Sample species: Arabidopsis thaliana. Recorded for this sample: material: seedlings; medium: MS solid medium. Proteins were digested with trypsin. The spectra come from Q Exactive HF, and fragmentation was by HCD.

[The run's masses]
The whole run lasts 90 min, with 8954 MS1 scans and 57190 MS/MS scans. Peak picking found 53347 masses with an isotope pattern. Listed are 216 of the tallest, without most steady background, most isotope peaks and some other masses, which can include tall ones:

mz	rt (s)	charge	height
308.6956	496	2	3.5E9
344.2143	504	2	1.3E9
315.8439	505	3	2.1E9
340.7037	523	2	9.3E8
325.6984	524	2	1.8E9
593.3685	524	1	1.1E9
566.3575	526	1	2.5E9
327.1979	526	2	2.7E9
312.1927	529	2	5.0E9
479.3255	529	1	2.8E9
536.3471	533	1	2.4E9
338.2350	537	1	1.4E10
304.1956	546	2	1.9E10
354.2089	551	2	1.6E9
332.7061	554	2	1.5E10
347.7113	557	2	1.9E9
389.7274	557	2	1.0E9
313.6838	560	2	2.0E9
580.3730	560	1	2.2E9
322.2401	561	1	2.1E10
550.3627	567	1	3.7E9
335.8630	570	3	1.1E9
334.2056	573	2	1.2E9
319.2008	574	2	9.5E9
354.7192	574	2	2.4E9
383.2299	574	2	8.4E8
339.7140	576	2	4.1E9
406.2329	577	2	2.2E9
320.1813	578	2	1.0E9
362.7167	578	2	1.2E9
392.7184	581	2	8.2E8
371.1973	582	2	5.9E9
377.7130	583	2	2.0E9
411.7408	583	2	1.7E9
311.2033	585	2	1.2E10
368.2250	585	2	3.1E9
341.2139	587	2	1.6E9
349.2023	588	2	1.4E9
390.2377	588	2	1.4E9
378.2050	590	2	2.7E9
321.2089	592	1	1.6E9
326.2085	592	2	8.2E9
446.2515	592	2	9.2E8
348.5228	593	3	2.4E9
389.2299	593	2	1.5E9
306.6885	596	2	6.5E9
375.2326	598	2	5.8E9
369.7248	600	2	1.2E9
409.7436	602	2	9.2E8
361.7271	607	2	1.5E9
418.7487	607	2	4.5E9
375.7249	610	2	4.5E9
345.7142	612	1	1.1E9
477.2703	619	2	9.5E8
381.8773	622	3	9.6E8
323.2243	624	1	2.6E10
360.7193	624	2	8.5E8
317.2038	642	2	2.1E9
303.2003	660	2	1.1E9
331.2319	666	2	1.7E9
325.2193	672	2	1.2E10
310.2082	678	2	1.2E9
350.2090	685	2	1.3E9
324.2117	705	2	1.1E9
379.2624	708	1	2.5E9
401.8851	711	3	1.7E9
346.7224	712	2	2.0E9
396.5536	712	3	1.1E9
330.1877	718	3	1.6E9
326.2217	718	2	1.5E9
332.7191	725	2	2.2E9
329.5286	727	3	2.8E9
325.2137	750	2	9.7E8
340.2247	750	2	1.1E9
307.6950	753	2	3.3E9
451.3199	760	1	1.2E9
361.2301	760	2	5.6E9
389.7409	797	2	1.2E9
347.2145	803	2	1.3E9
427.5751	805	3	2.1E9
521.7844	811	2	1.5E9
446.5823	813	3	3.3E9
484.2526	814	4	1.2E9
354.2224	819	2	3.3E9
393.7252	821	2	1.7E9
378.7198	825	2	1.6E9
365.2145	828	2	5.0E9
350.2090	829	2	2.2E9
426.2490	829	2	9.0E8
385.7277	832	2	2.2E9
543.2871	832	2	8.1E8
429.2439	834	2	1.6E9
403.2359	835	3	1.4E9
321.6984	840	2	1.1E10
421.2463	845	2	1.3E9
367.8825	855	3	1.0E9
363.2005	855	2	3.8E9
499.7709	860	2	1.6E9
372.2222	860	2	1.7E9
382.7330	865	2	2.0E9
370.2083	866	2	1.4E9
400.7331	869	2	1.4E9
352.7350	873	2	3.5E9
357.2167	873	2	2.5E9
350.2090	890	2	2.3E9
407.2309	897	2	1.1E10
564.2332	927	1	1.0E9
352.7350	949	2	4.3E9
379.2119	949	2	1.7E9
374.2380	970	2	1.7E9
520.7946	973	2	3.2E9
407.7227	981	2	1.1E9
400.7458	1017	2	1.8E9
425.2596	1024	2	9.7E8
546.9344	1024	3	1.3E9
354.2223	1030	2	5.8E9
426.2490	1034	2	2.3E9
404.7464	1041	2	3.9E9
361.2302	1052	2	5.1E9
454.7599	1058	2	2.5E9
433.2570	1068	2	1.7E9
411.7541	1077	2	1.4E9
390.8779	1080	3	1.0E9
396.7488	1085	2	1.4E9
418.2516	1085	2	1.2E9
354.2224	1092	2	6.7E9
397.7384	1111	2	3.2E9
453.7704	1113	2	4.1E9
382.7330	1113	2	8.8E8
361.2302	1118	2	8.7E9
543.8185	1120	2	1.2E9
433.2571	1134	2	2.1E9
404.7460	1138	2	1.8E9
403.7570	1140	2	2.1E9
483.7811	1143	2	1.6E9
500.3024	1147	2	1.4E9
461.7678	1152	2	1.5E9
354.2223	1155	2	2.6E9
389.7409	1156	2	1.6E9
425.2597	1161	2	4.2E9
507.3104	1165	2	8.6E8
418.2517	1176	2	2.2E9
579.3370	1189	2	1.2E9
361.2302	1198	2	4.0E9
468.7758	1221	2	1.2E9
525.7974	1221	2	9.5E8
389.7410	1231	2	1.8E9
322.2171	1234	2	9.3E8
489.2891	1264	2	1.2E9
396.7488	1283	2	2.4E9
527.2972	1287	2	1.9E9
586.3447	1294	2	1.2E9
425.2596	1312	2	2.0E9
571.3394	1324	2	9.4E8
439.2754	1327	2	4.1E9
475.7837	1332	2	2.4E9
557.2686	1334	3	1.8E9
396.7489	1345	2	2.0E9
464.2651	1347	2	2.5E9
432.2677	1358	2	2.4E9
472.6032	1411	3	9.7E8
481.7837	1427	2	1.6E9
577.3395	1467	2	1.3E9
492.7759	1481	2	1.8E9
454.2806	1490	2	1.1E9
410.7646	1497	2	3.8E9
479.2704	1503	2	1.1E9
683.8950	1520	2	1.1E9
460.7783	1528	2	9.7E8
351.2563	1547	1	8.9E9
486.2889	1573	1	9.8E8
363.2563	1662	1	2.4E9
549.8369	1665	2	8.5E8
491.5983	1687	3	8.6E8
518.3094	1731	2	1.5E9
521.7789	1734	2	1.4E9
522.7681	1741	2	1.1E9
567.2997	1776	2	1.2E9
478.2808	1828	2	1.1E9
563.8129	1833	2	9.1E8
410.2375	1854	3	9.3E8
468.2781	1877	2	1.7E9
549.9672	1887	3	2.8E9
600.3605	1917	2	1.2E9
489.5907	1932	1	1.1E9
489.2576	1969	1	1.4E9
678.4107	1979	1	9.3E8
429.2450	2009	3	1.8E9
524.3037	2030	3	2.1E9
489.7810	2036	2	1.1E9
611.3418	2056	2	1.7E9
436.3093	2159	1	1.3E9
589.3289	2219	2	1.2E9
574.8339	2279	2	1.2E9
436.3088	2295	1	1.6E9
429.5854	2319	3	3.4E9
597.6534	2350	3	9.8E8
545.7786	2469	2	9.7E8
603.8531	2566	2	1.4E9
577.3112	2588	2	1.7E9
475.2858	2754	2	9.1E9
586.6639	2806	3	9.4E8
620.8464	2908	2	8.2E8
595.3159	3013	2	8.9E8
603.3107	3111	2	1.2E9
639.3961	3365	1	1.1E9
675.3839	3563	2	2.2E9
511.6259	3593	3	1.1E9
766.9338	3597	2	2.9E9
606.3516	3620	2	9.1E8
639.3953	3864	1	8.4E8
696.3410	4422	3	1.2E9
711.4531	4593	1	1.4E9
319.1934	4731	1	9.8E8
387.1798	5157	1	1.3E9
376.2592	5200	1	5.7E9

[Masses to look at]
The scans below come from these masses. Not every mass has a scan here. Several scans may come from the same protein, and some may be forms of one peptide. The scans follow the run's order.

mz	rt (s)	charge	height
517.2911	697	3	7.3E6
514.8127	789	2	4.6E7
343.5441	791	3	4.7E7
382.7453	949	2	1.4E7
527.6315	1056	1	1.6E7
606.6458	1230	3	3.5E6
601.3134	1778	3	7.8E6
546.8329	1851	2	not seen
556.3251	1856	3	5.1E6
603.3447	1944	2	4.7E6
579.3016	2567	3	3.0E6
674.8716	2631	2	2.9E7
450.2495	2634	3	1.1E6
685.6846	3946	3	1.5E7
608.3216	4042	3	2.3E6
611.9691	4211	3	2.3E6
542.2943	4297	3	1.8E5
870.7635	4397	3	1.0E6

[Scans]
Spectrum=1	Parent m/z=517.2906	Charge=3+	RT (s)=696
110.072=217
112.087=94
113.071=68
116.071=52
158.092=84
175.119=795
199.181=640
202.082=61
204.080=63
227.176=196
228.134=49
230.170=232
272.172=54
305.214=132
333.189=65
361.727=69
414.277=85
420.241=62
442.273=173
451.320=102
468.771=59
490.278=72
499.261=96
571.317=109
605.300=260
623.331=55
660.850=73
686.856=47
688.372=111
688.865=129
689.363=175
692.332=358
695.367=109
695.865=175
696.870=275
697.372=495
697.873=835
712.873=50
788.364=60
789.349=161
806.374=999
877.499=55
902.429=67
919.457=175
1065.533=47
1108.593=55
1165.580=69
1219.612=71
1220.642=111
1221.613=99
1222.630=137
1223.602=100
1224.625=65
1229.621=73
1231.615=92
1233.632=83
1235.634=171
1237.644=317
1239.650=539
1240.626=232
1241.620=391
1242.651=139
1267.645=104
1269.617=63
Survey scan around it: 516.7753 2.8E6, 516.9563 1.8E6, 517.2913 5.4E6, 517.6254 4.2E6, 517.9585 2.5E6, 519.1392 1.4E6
Rank 1: [+304.2071]-HEQEK[+304.2071]DR (highly likely, 95%)
Protein: Serine carboxypeptidase-like 26 (SCPL26, Q9ZQQ0)
Peaks accounted for: 175.119 y1, 361.727 y3^2, 490.278 y5^2, 1108.593 y6, 442.273 b1, 571.317 b2, 688.372 b6^2, 158.092 y1-NH3, 414.277 a1, 110.072 imm. H, 112.087 imm. R-NH3, 305.214 tag ion

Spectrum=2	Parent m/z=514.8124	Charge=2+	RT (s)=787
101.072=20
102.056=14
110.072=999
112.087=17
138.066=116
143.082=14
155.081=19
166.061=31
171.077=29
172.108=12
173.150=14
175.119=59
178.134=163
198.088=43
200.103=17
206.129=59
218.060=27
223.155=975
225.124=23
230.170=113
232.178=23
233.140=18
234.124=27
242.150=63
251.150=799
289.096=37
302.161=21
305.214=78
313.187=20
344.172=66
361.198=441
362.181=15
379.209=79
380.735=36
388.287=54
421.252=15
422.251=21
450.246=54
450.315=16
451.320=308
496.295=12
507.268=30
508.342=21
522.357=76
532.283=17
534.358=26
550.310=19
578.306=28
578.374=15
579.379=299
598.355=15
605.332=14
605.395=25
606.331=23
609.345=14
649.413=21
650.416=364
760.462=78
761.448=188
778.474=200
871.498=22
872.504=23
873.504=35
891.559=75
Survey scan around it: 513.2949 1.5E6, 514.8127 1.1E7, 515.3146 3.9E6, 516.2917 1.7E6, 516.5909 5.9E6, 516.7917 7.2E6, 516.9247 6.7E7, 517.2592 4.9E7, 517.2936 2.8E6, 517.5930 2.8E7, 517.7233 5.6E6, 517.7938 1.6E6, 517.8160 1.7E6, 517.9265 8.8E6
Rank 1: HLQAGAK[+304.2071] (almost certain, 99%)
Protein: Glyceraldehyde-3-phosphate dehydrogenase GAPA2, chloroplastic (GAPA2, Q9LPW0)
Peaks accounted for: 451.320 y1, 522.357 y2, 579.379 y3, 650.416 y4, 778.474 y5, 891.559 y6, 251.150 b2, 379.209 b3, 450.246 b4, 507.268 b5, 578.306 b6, 761.448 y5-NH3, 233.140 b2-H2O, 361.198 b3-H2O, 362.181 b3-NH3, 223.155 a2, 422.251 a4, 550.310 a6, 172.108 int(QA-CO), 200.103 int(QA), 242.150 int(LQ), 313.187 int(LQA), 101.072 imm. Q, 110.072 imm. H, 305.214 tag ion

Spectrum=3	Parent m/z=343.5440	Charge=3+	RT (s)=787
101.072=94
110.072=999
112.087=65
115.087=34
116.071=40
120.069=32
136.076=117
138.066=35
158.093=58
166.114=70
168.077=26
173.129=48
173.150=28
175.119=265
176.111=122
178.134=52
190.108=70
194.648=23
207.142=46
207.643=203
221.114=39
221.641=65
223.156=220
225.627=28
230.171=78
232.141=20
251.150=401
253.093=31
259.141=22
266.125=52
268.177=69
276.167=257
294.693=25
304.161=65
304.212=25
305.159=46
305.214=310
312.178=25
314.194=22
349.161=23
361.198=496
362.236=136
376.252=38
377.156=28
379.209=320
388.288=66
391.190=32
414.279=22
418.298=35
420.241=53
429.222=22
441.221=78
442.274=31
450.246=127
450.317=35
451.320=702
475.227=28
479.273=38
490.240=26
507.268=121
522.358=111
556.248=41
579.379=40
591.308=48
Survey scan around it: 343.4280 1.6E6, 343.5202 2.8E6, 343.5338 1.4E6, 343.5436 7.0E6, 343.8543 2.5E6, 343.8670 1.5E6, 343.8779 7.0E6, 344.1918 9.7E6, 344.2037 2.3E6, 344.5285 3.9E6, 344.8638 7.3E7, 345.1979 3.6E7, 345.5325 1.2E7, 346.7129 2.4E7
The same neutral mass as scan 2, in a different charge state and at about the same time. Recurring here: scan 2's b2, b3, b4, b5, y1, y2 and y3.
Rank 1: HLQAGAK[+304.2071] (highly likely, 90%)
Protein: Glyceraldehyde-3-phosphate dehydrogenase GAPA2, chloroplastic (GAPA2, Q9LPW0)
Peaks accounted for: 451.320 y1, 522.358 y2, 579.379 y3, 251.150 b2, 379.209 b3, 190.108 b3^2, 450.246 b4, 225.627 b4^2, 507.268 b5, 361.198 b3-H2O, 490.240 b5-NH3, 223.156 a2, 479.273 a5, 101.072 imm. Q, 110.072 imm. H, 305.214 tag ion

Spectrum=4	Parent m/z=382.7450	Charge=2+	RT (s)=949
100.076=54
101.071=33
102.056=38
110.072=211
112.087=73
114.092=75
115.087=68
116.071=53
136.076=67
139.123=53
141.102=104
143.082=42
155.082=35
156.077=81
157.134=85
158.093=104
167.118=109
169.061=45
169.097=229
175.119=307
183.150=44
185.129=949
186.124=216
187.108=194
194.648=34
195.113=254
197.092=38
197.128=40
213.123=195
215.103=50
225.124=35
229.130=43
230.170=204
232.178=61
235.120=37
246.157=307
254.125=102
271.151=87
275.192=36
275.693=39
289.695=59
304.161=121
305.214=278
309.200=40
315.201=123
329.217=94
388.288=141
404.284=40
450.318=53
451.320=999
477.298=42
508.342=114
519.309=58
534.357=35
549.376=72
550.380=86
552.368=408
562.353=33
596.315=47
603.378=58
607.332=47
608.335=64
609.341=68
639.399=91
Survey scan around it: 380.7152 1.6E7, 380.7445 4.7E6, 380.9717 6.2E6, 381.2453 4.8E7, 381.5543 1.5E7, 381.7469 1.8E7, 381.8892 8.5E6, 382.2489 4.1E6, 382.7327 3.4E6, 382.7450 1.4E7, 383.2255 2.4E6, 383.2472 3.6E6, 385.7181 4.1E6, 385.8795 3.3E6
Rank 1: unidentified

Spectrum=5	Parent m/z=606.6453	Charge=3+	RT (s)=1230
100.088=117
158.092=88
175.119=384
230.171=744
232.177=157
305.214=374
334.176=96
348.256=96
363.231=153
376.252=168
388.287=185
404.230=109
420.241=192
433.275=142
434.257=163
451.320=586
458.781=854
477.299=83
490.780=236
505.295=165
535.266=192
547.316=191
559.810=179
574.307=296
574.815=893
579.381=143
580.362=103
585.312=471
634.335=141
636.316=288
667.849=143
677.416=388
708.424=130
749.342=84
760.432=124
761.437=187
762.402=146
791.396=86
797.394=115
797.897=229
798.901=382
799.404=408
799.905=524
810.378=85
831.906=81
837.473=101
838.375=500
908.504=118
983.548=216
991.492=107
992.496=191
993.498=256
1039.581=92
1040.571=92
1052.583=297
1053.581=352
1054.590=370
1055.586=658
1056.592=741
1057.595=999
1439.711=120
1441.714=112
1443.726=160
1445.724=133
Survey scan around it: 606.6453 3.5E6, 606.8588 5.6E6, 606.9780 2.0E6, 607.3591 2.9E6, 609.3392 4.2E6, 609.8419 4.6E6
Rank 1: [+304.2071]-DTDSDM[+15.9949]RPEK[+304.2071] (highly likely, 90%)
Protein: Nuclear cap-binding protein subunit 2 (CBP20, Q9XFD1)
Peaks accounted for: 451.320 y1, 580.362 y2, 677.416 y3, 490.780 y5^2, 420.241 b1, 636.316 b3, 838.375 b5, 458.781 y5-CH4SO^2, 810.378 a5, 585.312 p-CH4SO^3, 305.214 tag ion

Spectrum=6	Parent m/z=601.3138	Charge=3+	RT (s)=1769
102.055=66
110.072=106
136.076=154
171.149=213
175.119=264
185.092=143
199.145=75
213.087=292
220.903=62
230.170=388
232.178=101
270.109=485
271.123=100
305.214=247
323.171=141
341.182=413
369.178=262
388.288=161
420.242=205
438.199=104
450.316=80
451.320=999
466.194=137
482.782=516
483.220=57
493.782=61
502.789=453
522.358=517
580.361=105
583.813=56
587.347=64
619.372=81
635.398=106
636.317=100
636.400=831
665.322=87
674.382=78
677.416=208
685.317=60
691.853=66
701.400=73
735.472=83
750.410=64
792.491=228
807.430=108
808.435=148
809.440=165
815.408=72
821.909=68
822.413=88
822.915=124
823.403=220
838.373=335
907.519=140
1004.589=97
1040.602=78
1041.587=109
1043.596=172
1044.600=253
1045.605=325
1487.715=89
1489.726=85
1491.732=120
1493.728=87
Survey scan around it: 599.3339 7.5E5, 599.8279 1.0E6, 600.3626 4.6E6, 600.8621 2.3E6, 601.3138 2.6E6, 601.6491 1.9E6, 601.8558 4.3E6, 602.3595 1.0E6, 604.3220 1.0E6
Compared with scan 5, this peptide measures about 15.99 Da lighter. The peaks in common include scan 5's b1, b3, b5, y1, y2 and y3. Moved by the same mass, divided by the ion's charge: scan 5's y5^2 to 482.782.
Rank 1: [+304.2071]-DTDSDMRPEK[+304.2071] (almost certain, 99%)
Protein: Nuclear cap-binding protein subunit 2 (CBP20, Q9XFD1)
Peaks accounted for: 451.320 y1, 580.361 y2, 677.416 y3, 482.782 y5^2, 583.813 y7^2, 691.853 y9^2, 420.242 b1, 636.317 b3, 838.373 b5, 102.055 imm. E, 305.214 tag ion

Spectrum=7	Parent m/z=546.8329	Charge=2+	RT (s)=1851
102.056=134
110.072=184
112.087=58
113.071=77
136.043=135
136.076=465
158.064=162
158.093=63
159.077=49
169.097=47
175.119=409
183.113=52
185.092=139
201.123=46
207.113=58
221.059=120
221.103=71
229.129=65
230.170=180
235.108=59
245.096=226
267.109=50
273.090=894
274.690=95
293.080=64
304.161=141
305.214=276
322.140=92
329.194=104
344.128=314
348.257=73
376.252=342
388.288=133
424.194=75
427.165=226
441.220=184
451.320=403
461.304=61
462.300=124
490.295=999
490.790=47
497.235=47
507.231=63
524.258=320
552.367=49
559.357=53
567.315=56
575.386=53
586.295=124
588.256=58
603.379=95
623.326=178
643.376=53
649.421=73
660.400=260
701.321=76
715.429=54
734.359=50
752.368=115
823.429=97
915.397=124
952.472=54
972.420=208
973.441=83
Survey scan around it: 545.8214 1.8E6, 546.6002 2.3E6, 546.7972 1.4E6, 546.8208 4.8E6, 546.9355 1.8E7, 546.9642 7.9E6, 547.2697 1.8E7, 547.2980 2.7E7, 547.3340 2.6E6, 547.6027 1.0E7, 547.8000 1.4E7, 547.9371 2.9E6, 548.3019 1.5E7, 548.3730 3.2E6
Rank 1: none found

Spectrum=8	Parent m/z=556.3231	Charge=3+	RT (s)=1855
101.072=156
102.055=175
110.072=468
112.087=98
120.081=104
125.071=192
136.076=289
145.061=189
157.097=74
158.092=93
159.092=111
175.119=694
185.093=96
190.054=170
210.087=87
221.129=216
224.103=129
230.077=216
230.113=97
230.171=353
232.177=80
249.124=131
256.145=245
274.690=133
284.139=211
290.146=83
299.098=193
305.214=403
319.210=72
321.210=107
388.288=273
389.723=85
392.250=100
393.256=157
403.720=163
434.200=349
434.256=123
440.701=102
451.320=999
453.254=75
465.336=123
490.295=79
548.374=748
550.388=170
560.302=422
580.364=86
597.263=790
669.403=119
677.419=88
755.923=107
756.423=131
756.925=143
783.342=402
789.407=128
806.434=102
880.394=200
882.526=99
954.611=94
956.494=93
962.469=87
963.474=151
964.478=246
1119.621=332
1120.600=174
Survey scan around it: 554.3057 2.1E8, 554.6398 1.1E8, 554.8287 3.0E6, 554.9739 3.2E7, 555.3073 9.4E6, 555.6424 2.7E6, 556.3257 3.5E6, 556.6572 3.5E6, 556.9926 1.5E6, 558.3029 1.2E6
Rank 1: [+304.2071]-RSEEVVDPK[+304.2071] (about even, 55%) or other (about even, 45%)
Protein: Probable serine/threonine-protein kinase At1g01540 (At1g01540, Q3EDL4), if the peptide is right
Peaks accounted for: 451.320 y1, 548.374 y2, 274.690 y2^2, 1119.621 y7, 806.434 b4, 403.720 b4^2, 453.254 b5^2, 560.302 b7^2, 789.407 b4-NH3, 102.055 imm. E, 112.087 imm. R-NH3, 305.214 tag ion

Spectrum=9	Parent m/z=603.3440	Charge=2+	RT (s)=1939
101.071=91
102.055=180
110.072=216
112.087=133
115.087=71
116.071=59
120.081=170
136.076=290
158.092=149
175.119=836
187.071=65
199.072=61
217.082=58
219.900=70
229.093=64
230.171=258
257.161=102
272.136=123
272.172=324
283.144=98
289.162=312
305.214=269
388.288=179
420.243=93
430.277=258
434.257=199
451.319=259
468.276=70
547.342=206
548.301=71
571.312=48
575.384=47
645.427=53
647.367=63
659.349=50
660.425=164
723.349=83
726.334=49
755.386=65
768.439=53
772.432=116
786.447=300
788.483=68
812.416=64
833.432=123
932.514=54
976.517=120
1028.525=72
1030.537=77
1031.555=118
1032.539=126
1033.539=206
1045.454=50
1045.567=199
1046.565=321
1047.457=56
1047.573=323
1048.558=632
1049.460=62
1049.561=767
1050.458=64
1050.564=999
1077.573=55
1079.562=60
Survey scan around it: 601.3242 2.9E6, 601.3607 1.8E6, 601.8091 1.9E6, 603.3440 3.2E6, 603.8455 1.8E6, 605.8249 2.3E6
Rank 1: [+304.2071]-DQVEGVVR (highly likely, 90%)
Protein: UDP-glycosyltransferase 79B2 (UGT79B2, Q9T080)
Peaks accounted for: 175.119 y1, 430.277 y4, 786.447 y7, 420.243 b1, 548.301 b2, 647.367 b3, 833.432 b5, 158.092 y1-NH3, 257.161 y2-NH3, 768.439 y7-H2O, 101.071 imm. Q, 102.055 imm. E, 112.087 imm. R-NH3, 305.214 tag ion

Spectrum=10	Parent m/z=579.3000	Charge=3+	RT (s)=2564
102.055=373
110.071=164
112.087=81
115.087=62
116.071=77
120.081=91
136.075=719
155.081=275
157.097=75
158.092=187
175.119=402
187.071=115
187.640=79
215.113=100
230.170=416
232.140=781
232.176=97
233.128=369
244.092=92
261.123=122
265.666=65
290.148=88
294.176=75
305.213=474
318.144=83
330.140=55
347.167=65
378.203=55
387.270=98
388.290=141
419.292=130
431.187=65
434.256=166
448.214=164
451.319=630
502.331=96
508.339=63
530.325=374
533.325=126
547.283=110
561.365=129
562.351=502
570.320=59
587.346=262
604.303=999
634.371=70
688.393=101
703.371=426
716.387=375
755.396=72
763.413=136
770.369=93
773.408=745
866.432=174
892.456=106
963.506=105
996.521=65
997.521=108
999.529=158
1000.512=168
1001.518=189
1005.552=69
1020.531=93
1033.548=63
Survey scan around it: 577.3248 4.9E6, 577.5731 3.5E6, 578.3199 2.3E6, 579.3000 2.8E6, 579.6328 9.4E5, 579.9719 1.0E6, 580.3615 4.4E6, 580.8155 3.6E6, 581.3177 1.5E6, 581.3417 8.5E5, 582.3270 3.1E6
Rank 1: [+304.2071]-PQGEGPYVGVTDGR (almost certain, 99%)
Protein: Protein STRICTOSIDINE SYNTHASE-LIKE 8 (SSL8, Q9M1J7)
Peaks accounted for: 175.119 y1, 232.140 y2, 347.167 y3, 448.214 y4, 547.283 y5, 604.303 y6, 703.371 y7, 866.432 y8, 530.325 b2, 587.346 b3, 716.387 b4, 773.408 b5, 158.092 y1-NH3, 215.113 y2-NH3, 330.140 y3-NH3, 431.187 y4-NH3, 570.320 b3-NH3, 755.396 b5-H2O, 502.331 a2, 688.393 a4, 155.081 int(GP), 157.097 int(VG), 187.071 int(GE), 233.128 int(PY-CO), 244.092 int(GEG), 261.123 int(PY), 318.144 int(GPY), 102.055 imm. E, 112.087 imm. R-NH3, 136.075 imm. Y, 305.213 tag ion

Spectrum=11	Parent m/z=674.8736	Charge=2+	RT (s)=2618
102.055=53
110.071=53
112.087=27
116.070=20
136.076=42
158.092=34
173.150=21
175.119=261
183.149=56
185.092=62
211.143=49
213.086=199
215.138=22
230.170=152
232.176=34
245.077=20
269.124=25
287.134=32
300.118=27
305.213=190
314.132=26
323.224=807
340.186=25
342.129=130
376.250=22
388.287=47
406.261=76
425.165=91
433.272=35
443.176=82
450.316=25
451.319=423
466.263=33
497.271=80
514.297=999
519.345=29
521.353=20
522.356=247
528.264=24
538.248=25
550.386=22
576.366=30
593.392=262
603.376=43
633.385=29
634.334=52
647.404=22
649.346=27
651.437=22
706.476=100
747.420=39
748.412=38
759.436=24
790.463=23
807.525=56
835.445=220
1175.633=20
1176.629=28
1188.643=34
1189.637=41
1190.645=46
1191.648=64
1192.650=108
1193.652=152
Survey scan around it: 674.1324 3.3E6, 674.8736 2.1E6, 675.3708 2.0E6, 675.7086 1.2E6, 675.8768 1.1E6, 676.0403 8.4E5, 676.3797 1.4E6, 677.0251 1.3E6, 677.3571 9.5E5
Rank 1: [+304.2071]-TINSDPLER (highly likely, 95%)
Protein: S1 motif domain-containing protein (AXX17_At1g13210, A0A178WFJ4)
Peaks accounted for: 175.119 y1, 514.297 y4, 406.261 b1, 519.345 b2, 633.385 b3, 835.445 b5, 158.092 y1-NH3, 287.134 y2-NH3, 497.271 y4-NH3, 300.118 int(SDP), 340.186 int(PLE), 102.055 imm. E, 112.087 imm. R-NH3, 305.213 tag ion

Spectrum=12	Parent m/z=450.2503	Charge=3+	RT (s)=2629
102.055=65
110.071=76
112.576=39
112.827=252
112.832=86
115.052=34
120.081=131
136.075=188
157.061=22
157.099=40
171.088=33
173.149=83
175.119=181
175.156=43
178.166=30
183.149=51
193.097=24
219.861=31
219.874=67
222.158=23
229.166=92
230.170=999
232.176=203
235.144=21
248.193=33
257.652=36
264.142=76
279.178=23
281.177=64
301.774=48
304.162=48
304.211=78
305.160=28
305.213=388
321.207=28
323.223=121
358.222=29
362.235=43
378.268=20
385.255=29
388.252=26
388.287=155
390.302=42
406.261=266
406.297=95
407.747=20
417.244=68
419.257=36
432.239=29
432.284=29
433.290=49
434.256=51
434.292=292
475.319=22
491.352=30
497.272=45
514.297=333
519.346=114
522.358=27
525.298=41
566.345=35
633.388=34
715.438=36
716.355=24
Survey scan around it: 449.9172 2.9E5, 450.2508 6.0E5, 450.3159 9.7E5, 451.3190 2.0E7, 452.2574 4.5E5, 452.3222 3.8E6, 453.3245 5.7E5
Same neutral mass as scan 11, at another charge and at about the same time. Recurring here: scan 11's b1, b2, b3, y1 and y4.
Rank 1: [+304.2071]-TINSDPLER (almost certain, 99%)
Protein: S1 motif domain-containing protein (AXX17_At1g13210, A0A178WFJ4)
Peaks accounted for: 175.119 y1, 304.162 y2, 417.244 y3, 514.297 y4, 257.652 y4^2, 716.355 y6, 406.261 b1, 519.346 b2, 633.388 b3, 497.272 y4-NH3, 378.268 a1, 491.352 a2, 102.055 imm. E, 305.213 tag ion

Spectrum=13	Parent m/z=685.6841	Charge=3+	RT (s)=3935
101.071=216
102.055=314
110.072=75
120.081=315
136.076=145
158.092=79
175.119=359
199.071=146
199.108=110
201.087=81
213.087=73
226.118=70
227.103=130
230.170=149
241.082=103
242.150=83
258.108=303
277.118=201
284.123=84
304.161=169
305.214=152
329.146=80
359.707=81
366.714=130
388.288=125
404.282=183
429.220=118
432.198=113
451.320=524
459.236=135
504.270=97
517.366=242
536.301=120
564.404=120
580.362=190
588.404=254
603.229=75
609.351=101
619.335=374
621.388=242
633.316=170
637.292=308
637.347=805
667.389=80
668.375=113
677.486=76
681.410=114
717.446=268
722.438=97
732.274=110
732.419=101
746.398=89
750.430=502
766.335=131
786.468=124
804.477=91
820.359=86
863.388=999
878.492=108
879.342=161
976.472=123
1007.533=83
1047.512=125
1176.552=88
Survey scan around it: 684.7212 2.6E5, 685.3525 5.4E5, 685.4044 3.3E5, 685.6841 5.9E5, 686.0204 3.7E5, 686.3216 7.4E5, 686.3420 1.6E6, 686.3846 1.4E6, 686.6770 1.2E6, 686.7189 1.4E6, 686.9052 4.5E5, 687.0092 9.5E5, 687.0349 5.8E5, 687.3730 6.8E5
Rank 1: [+304.2071]-GSSTIQEALPEGFEER with an M+1 precursor (almost certain, 99%)
Protein: UDP-glycosyltransferase 79B2 (UGT79B2, Q9T080) (or a close relative)
Peaks accounted for: 175.119 y1, 304.161 y2, 637.292 y5, 766.335 y6, 863.388 y7, 432.198 y7^2, 976.472 y8, 1047.512 y9, 1176.552 y10, 536.301 b3, 637.347 b4, 750.430 b5, 878.492 b6, 1007.533 b7, 158.092 y1-NH3, 619.335 b4-H2O, 732.419 b5-H2O, 609.351 a4, 722.438 a5, 199.108 int(PE-CO), 201.087 int(EA), 227.103 int(PE), 242.150 int(IQ), 258.108 int(QE), 277.118 int(FE), 284.123 int(PEG), 329.146 int(QEA), 101.071 imm. Q, 102.055 imm. E, 120.081 imm. F, 305.214 tag ion

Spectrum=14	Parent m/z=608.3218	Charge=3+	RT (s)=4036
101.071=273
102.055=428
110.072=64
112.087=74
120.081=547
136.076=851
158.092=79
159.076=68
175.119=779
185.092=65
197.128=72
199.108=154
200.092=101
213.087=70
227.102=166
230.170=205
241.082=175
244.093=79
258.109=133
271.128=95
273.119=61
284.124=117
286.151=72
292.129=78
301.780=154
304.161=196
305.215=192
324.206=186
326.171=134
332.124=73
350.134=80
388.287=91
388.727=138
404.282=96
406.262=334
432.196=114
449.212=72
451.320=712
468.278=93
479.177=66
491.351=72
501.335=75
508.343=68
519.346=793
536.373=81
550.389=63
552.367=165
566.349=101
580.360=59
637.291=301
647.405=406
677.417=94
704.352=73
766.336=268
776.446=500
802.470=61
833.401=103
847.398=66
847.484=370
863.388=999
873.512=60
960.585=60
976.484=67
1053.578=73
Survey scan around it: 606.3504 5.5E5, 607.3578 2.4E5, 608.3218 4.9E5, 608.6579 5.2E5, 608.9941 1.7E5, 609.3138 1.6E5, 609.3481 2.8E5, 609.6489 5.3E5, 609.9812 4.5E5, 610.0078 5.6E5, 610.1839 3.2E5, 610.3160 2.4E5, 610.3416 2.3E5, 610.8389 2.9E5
Rank 1: [+304.2071]-TIQEALPEGFEER (almost certain, 99%)
Protein: UDP-glycosyltransferase 79B2 (UGT79B2, Q9T080) (or a close relative)
Peaks accounted for: 175.119 y1, 304.161 y2, 637.291 y5, 766.336 y6, 863.388 y7, 432.196 y7^2, 406.262 b1, 519.346 b2, 647.405 b3, 776.446 b4, 847.484 b5, 158.092 y1-NH3, 286.151 y2-H2O, 501.335 b2-H2O, 491.351 a2, 199.108 int(PE-CO), 227.102 int(PE), 258.109 int(QE), 284.124 int(PEG), 101.071 imm. Q, 102.055 imm. E, 112.087 imm. R-NH3, 120.081 imm. F, 305.215 tag ion

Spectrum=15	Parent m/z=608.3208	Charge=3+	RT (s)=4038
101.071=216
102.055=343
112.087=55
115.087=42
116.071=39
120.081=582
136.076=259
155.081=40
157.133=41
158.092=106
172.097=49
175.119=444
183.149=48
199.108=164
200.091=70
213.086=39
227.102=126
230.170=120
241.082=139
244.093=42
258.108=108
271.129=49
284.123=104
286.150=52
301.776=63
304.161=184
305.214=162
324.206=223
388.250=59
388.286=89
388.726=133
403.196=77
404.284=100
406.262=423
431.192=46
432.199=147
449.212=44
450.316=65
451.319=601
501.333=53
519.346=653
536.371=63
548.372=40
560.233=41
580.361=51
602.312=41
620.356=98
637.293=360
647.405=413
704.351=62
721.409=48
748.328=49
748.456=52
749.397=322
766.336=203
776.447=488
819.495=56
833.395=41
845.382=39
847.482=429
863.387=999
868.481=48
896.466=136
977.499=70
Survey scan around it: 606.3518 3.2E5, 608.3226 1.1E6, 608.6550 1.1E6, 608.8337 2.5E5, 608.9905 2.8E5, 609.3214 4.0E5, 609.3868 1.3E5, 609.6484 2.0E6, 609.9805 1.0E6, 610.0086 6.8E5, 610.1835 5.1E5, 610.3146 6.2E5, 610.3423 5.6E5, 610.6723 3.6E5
The same precursor as scan 14 and at about the same time. The peaks in common include scan 14's b4, b5, y1, y2, y5, y6, y7 and y7^2.
Rank 1: [+304.2071]-TIQEALPEGFEER (almost certain, 99%)
Protein: UDP-glycosyltransferase 79B2 (UGT79B2, Q9T080) (or a close relative)
Peaks accounted for: 175.119 y1, 304.161 y2, 637.293 y5, 766.336 y6, 863.387 y7, 432.199 y7^2, 406.262 b1, 519.346 b2, 647.405 b3, 776.447 b4, 847.482 b5, 158.092 y1-NH3, 286.150 y2-H2O, 748.328 y6-H2O, 845.382 y7-H2O, 501.333 b2-H2O, 748.456 a4, 602.312 p-H2O^3, 199.108 int(PE-CO), 227.102 int(PE), 258.108 int(QE), 284.123 int(PEG), 431.192 int(PEGF), 560.233 int(PEGFE), 101.071 imm. Q, 102.055 imm. E, 112.087 imm. R-NH3, 120.081 imm. F, 305.214 tag ion

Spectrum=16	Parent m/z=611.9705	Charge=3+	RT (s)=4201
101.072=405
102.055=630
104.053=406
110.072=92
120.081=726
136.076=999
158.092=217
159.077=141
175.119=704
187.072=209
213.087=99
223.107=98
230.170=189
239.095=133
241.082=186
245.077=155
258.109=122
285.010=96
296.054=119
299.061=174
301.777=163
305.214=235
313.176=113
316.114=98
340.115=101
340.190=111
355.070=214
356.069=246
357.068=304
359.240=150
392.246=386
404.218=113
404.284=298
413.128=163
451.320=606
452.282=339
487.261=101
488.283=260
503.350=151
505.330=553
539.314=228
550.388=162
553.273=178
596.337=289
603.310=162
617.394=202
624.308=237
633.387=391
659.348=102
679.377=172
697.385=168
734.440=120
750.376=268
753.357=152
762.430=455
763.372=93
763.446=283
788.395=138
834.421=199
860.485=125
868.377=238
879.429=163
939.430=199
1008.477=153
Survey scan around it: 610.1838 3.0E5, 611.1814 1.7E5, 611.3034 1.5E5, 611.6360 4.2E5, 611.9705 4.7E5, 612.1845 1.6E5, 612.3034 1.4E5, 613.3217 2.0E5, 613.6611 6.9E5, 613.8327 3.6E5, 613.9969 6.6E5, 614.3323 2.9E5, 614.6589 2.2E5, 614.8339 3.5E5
Rank 1: [+304.2071]-FSGTQEEFDEALR with an M+1 precursor (almost certain, 98%)
Protein: Nuclear cap-binding protein subunit 2 (CBP20, Q9XFD1)
Peaks accounted for: 175.119 y1, 359.240 y3, 488.283 y4, 603.310 y5, 750.376 y6, 879.429 y7, 452.282 b1, 539.314 b2, 596.337 b3, 697.385 b4, 158.092 y1-NH3, 679.377 b4-H2O, 316.114 int(DEA), 101.072 imm. Q, 102.055 imm. E, 120.081 imm. F, 305.214 tag ion

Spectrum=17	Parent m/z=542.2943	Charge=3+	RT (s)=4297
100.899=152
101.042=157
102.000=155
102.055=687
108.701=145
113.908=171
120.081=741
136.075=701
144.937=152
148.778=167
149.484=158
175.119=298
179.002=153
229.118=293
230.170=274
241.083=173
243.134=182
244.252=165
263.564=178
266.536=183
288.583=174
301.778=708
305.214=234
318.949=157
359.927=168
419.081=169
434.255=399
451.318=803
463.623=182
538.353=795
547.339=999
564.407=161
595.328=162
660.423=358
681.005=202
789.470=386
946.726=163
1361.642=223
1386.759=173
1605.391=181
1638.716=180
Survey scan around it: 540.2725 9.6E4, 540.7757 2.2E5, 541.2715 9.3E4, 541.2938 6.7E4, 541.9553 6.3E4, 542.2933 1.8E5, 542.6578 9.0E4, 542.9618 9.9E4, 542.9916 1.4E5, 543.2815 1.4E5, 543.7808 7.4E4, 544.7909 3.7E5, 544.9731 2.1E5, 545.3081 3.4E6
Rank 1: unassigned

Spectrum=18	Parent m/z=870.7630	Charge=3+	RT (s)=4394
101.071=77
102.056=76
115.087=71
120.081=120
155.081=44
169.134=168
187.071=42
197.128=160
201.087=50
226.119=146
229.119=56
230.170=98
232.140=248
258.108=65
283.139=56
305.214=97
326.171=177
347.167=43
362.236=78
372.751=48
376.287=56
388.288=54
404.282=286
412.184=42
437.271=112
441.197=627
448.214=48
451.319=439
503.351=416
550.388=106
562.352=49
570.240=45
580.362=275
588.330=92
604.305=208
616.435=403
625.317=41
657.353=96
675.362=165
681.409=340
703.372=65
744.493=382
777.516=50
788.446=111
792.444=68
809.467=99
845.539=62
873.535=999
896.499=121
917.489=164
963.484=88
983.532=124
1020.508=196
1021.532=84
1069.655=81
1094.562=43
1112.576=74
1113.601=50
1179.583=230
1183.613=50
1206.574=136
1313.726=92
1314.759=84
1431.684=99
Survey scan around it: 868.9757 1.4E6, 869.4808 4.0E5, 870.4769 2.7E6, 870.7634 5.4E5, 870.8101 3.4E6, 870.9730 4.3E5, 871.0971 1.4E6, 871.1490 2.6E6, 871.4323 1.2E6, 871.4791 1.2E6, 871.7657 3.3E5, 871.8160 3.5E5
Compared with scan 10, the neutral mass is about 874.39 Da heavier. Recurring here: scan 10's y2, y3, y4, y6 and y7.
Rank 1: [+304.2071]-GPESLEFDPQGEGPYVGVTDGR (almost certain, 99%)
Protein: Protein STRICTOSIDINE SYNTHASE-LIKE 8 (SSL8, Q9M1J7)
Peaks accounted for: 232.140 y2, 347.167 y3, 448.214 y4, 604.305 y6, 703.372 y7, 963.484 y9, 1020.508 y10, 1206.574 y12, 1431.684 y14, 362.236 b1, 588.330 b3, 675.362 b4, 788.446 b5, 917.489 b6, 1179.583 b8, 657.353 b4-H2O, 283.139 int(PQG), 412.184 int(PQGE), 101.071 imm. Q, 102.056 imm. E, 120.081 imm. F, 305.214 tag ion

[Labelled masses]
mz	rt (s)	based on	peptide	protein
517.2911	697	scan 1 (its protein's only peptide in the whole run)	[+304.2071]-HEQEK[+304.2071]DR	SCPL26 (rests on one peptide)
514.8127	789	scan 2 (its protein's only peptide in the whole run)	HLQAGAK[+304.2071]	GAPA2 (rests on one peptide)
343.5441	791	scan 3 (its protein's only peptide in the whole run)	HLQAGAK[+304.2071]	GAPA2 (rests on one peptide)
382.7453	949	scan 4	unassigned	-
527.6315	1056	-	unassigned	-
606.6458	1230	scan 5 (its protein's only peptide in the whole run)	[+304.2071]-DTDSDM[+15.9949]RPEK[+304.2071]	CBP20 (rests on one peptide)
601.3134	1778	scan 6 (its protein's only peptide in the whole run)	[+304.2071]-DTDSDMRPEK[+304.2071]	CBP20 (rests on one peptide)
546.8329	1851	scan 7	unassigned	-
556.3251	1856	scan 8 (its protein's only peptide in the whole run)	[+304.2071]-RSEEVVDPK[+304.2071] (uncertain)	At1g01540, if the peptide is right (rests on one peptide)
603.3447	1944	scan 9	[+304.2071]-DQVEGVVR	UGT79B2
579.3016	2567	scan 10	[+304.2071]-PQGEGPYVGVTDGR	SSL8
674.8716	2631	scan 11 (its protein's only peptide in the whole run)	[+304.2071]-TINSDPLER	S1 motif domain-containing protein (A0A178WFJ4) (rests on one peptide)
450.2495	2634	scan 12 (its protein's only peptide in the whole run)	[+304.2071]-TINSDPLER	S1 motif domain-containing protein (A0A178WFJ4) (rests on one peptide)
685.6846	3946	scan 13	[+304.2071]-GSSTIQEALPEGFEER with an M+1 precursor	UGT79B2 (or a close relative)
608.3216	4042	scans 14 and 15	[+304.2071]-TIQEALPEGFEER	UGT79B2 (or a close relative)
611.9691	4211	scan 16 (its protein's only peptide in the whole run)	[+304.2071]-FSGTQEEFDEALR with an M+1 precursor	CBP20 (rests on one peptide)
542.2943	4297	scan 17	unassigned	-
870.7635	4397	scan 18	[+304.2071]-GPESLEFDPQGEGPYVGVTDGR	SSL8

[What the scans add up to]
- Scans 5, 6 and 16: 2 peptides of Nuclear cap-binding protein subunit 2 (CBP20, Q9XFD1). These scans cover residues 19-31 and 226-235 of its 257 residues.
- Scans 9, 13, 14 and 15: 3 peptides of UDP-glycosyltransferase 79B2 (UGT79B2, Q9T080). These scans cover residues 98-105 and 298-313 of its 455 residues. 2 of the peptides could also come from a close relative.
- Scans 10 and 18: 2 peptides of Protein STRICTOSIDINE SYNTHASE-LIKE 8 (SSL8, Q9M1J7). These scans cover residues 54-75 of its 376 residues.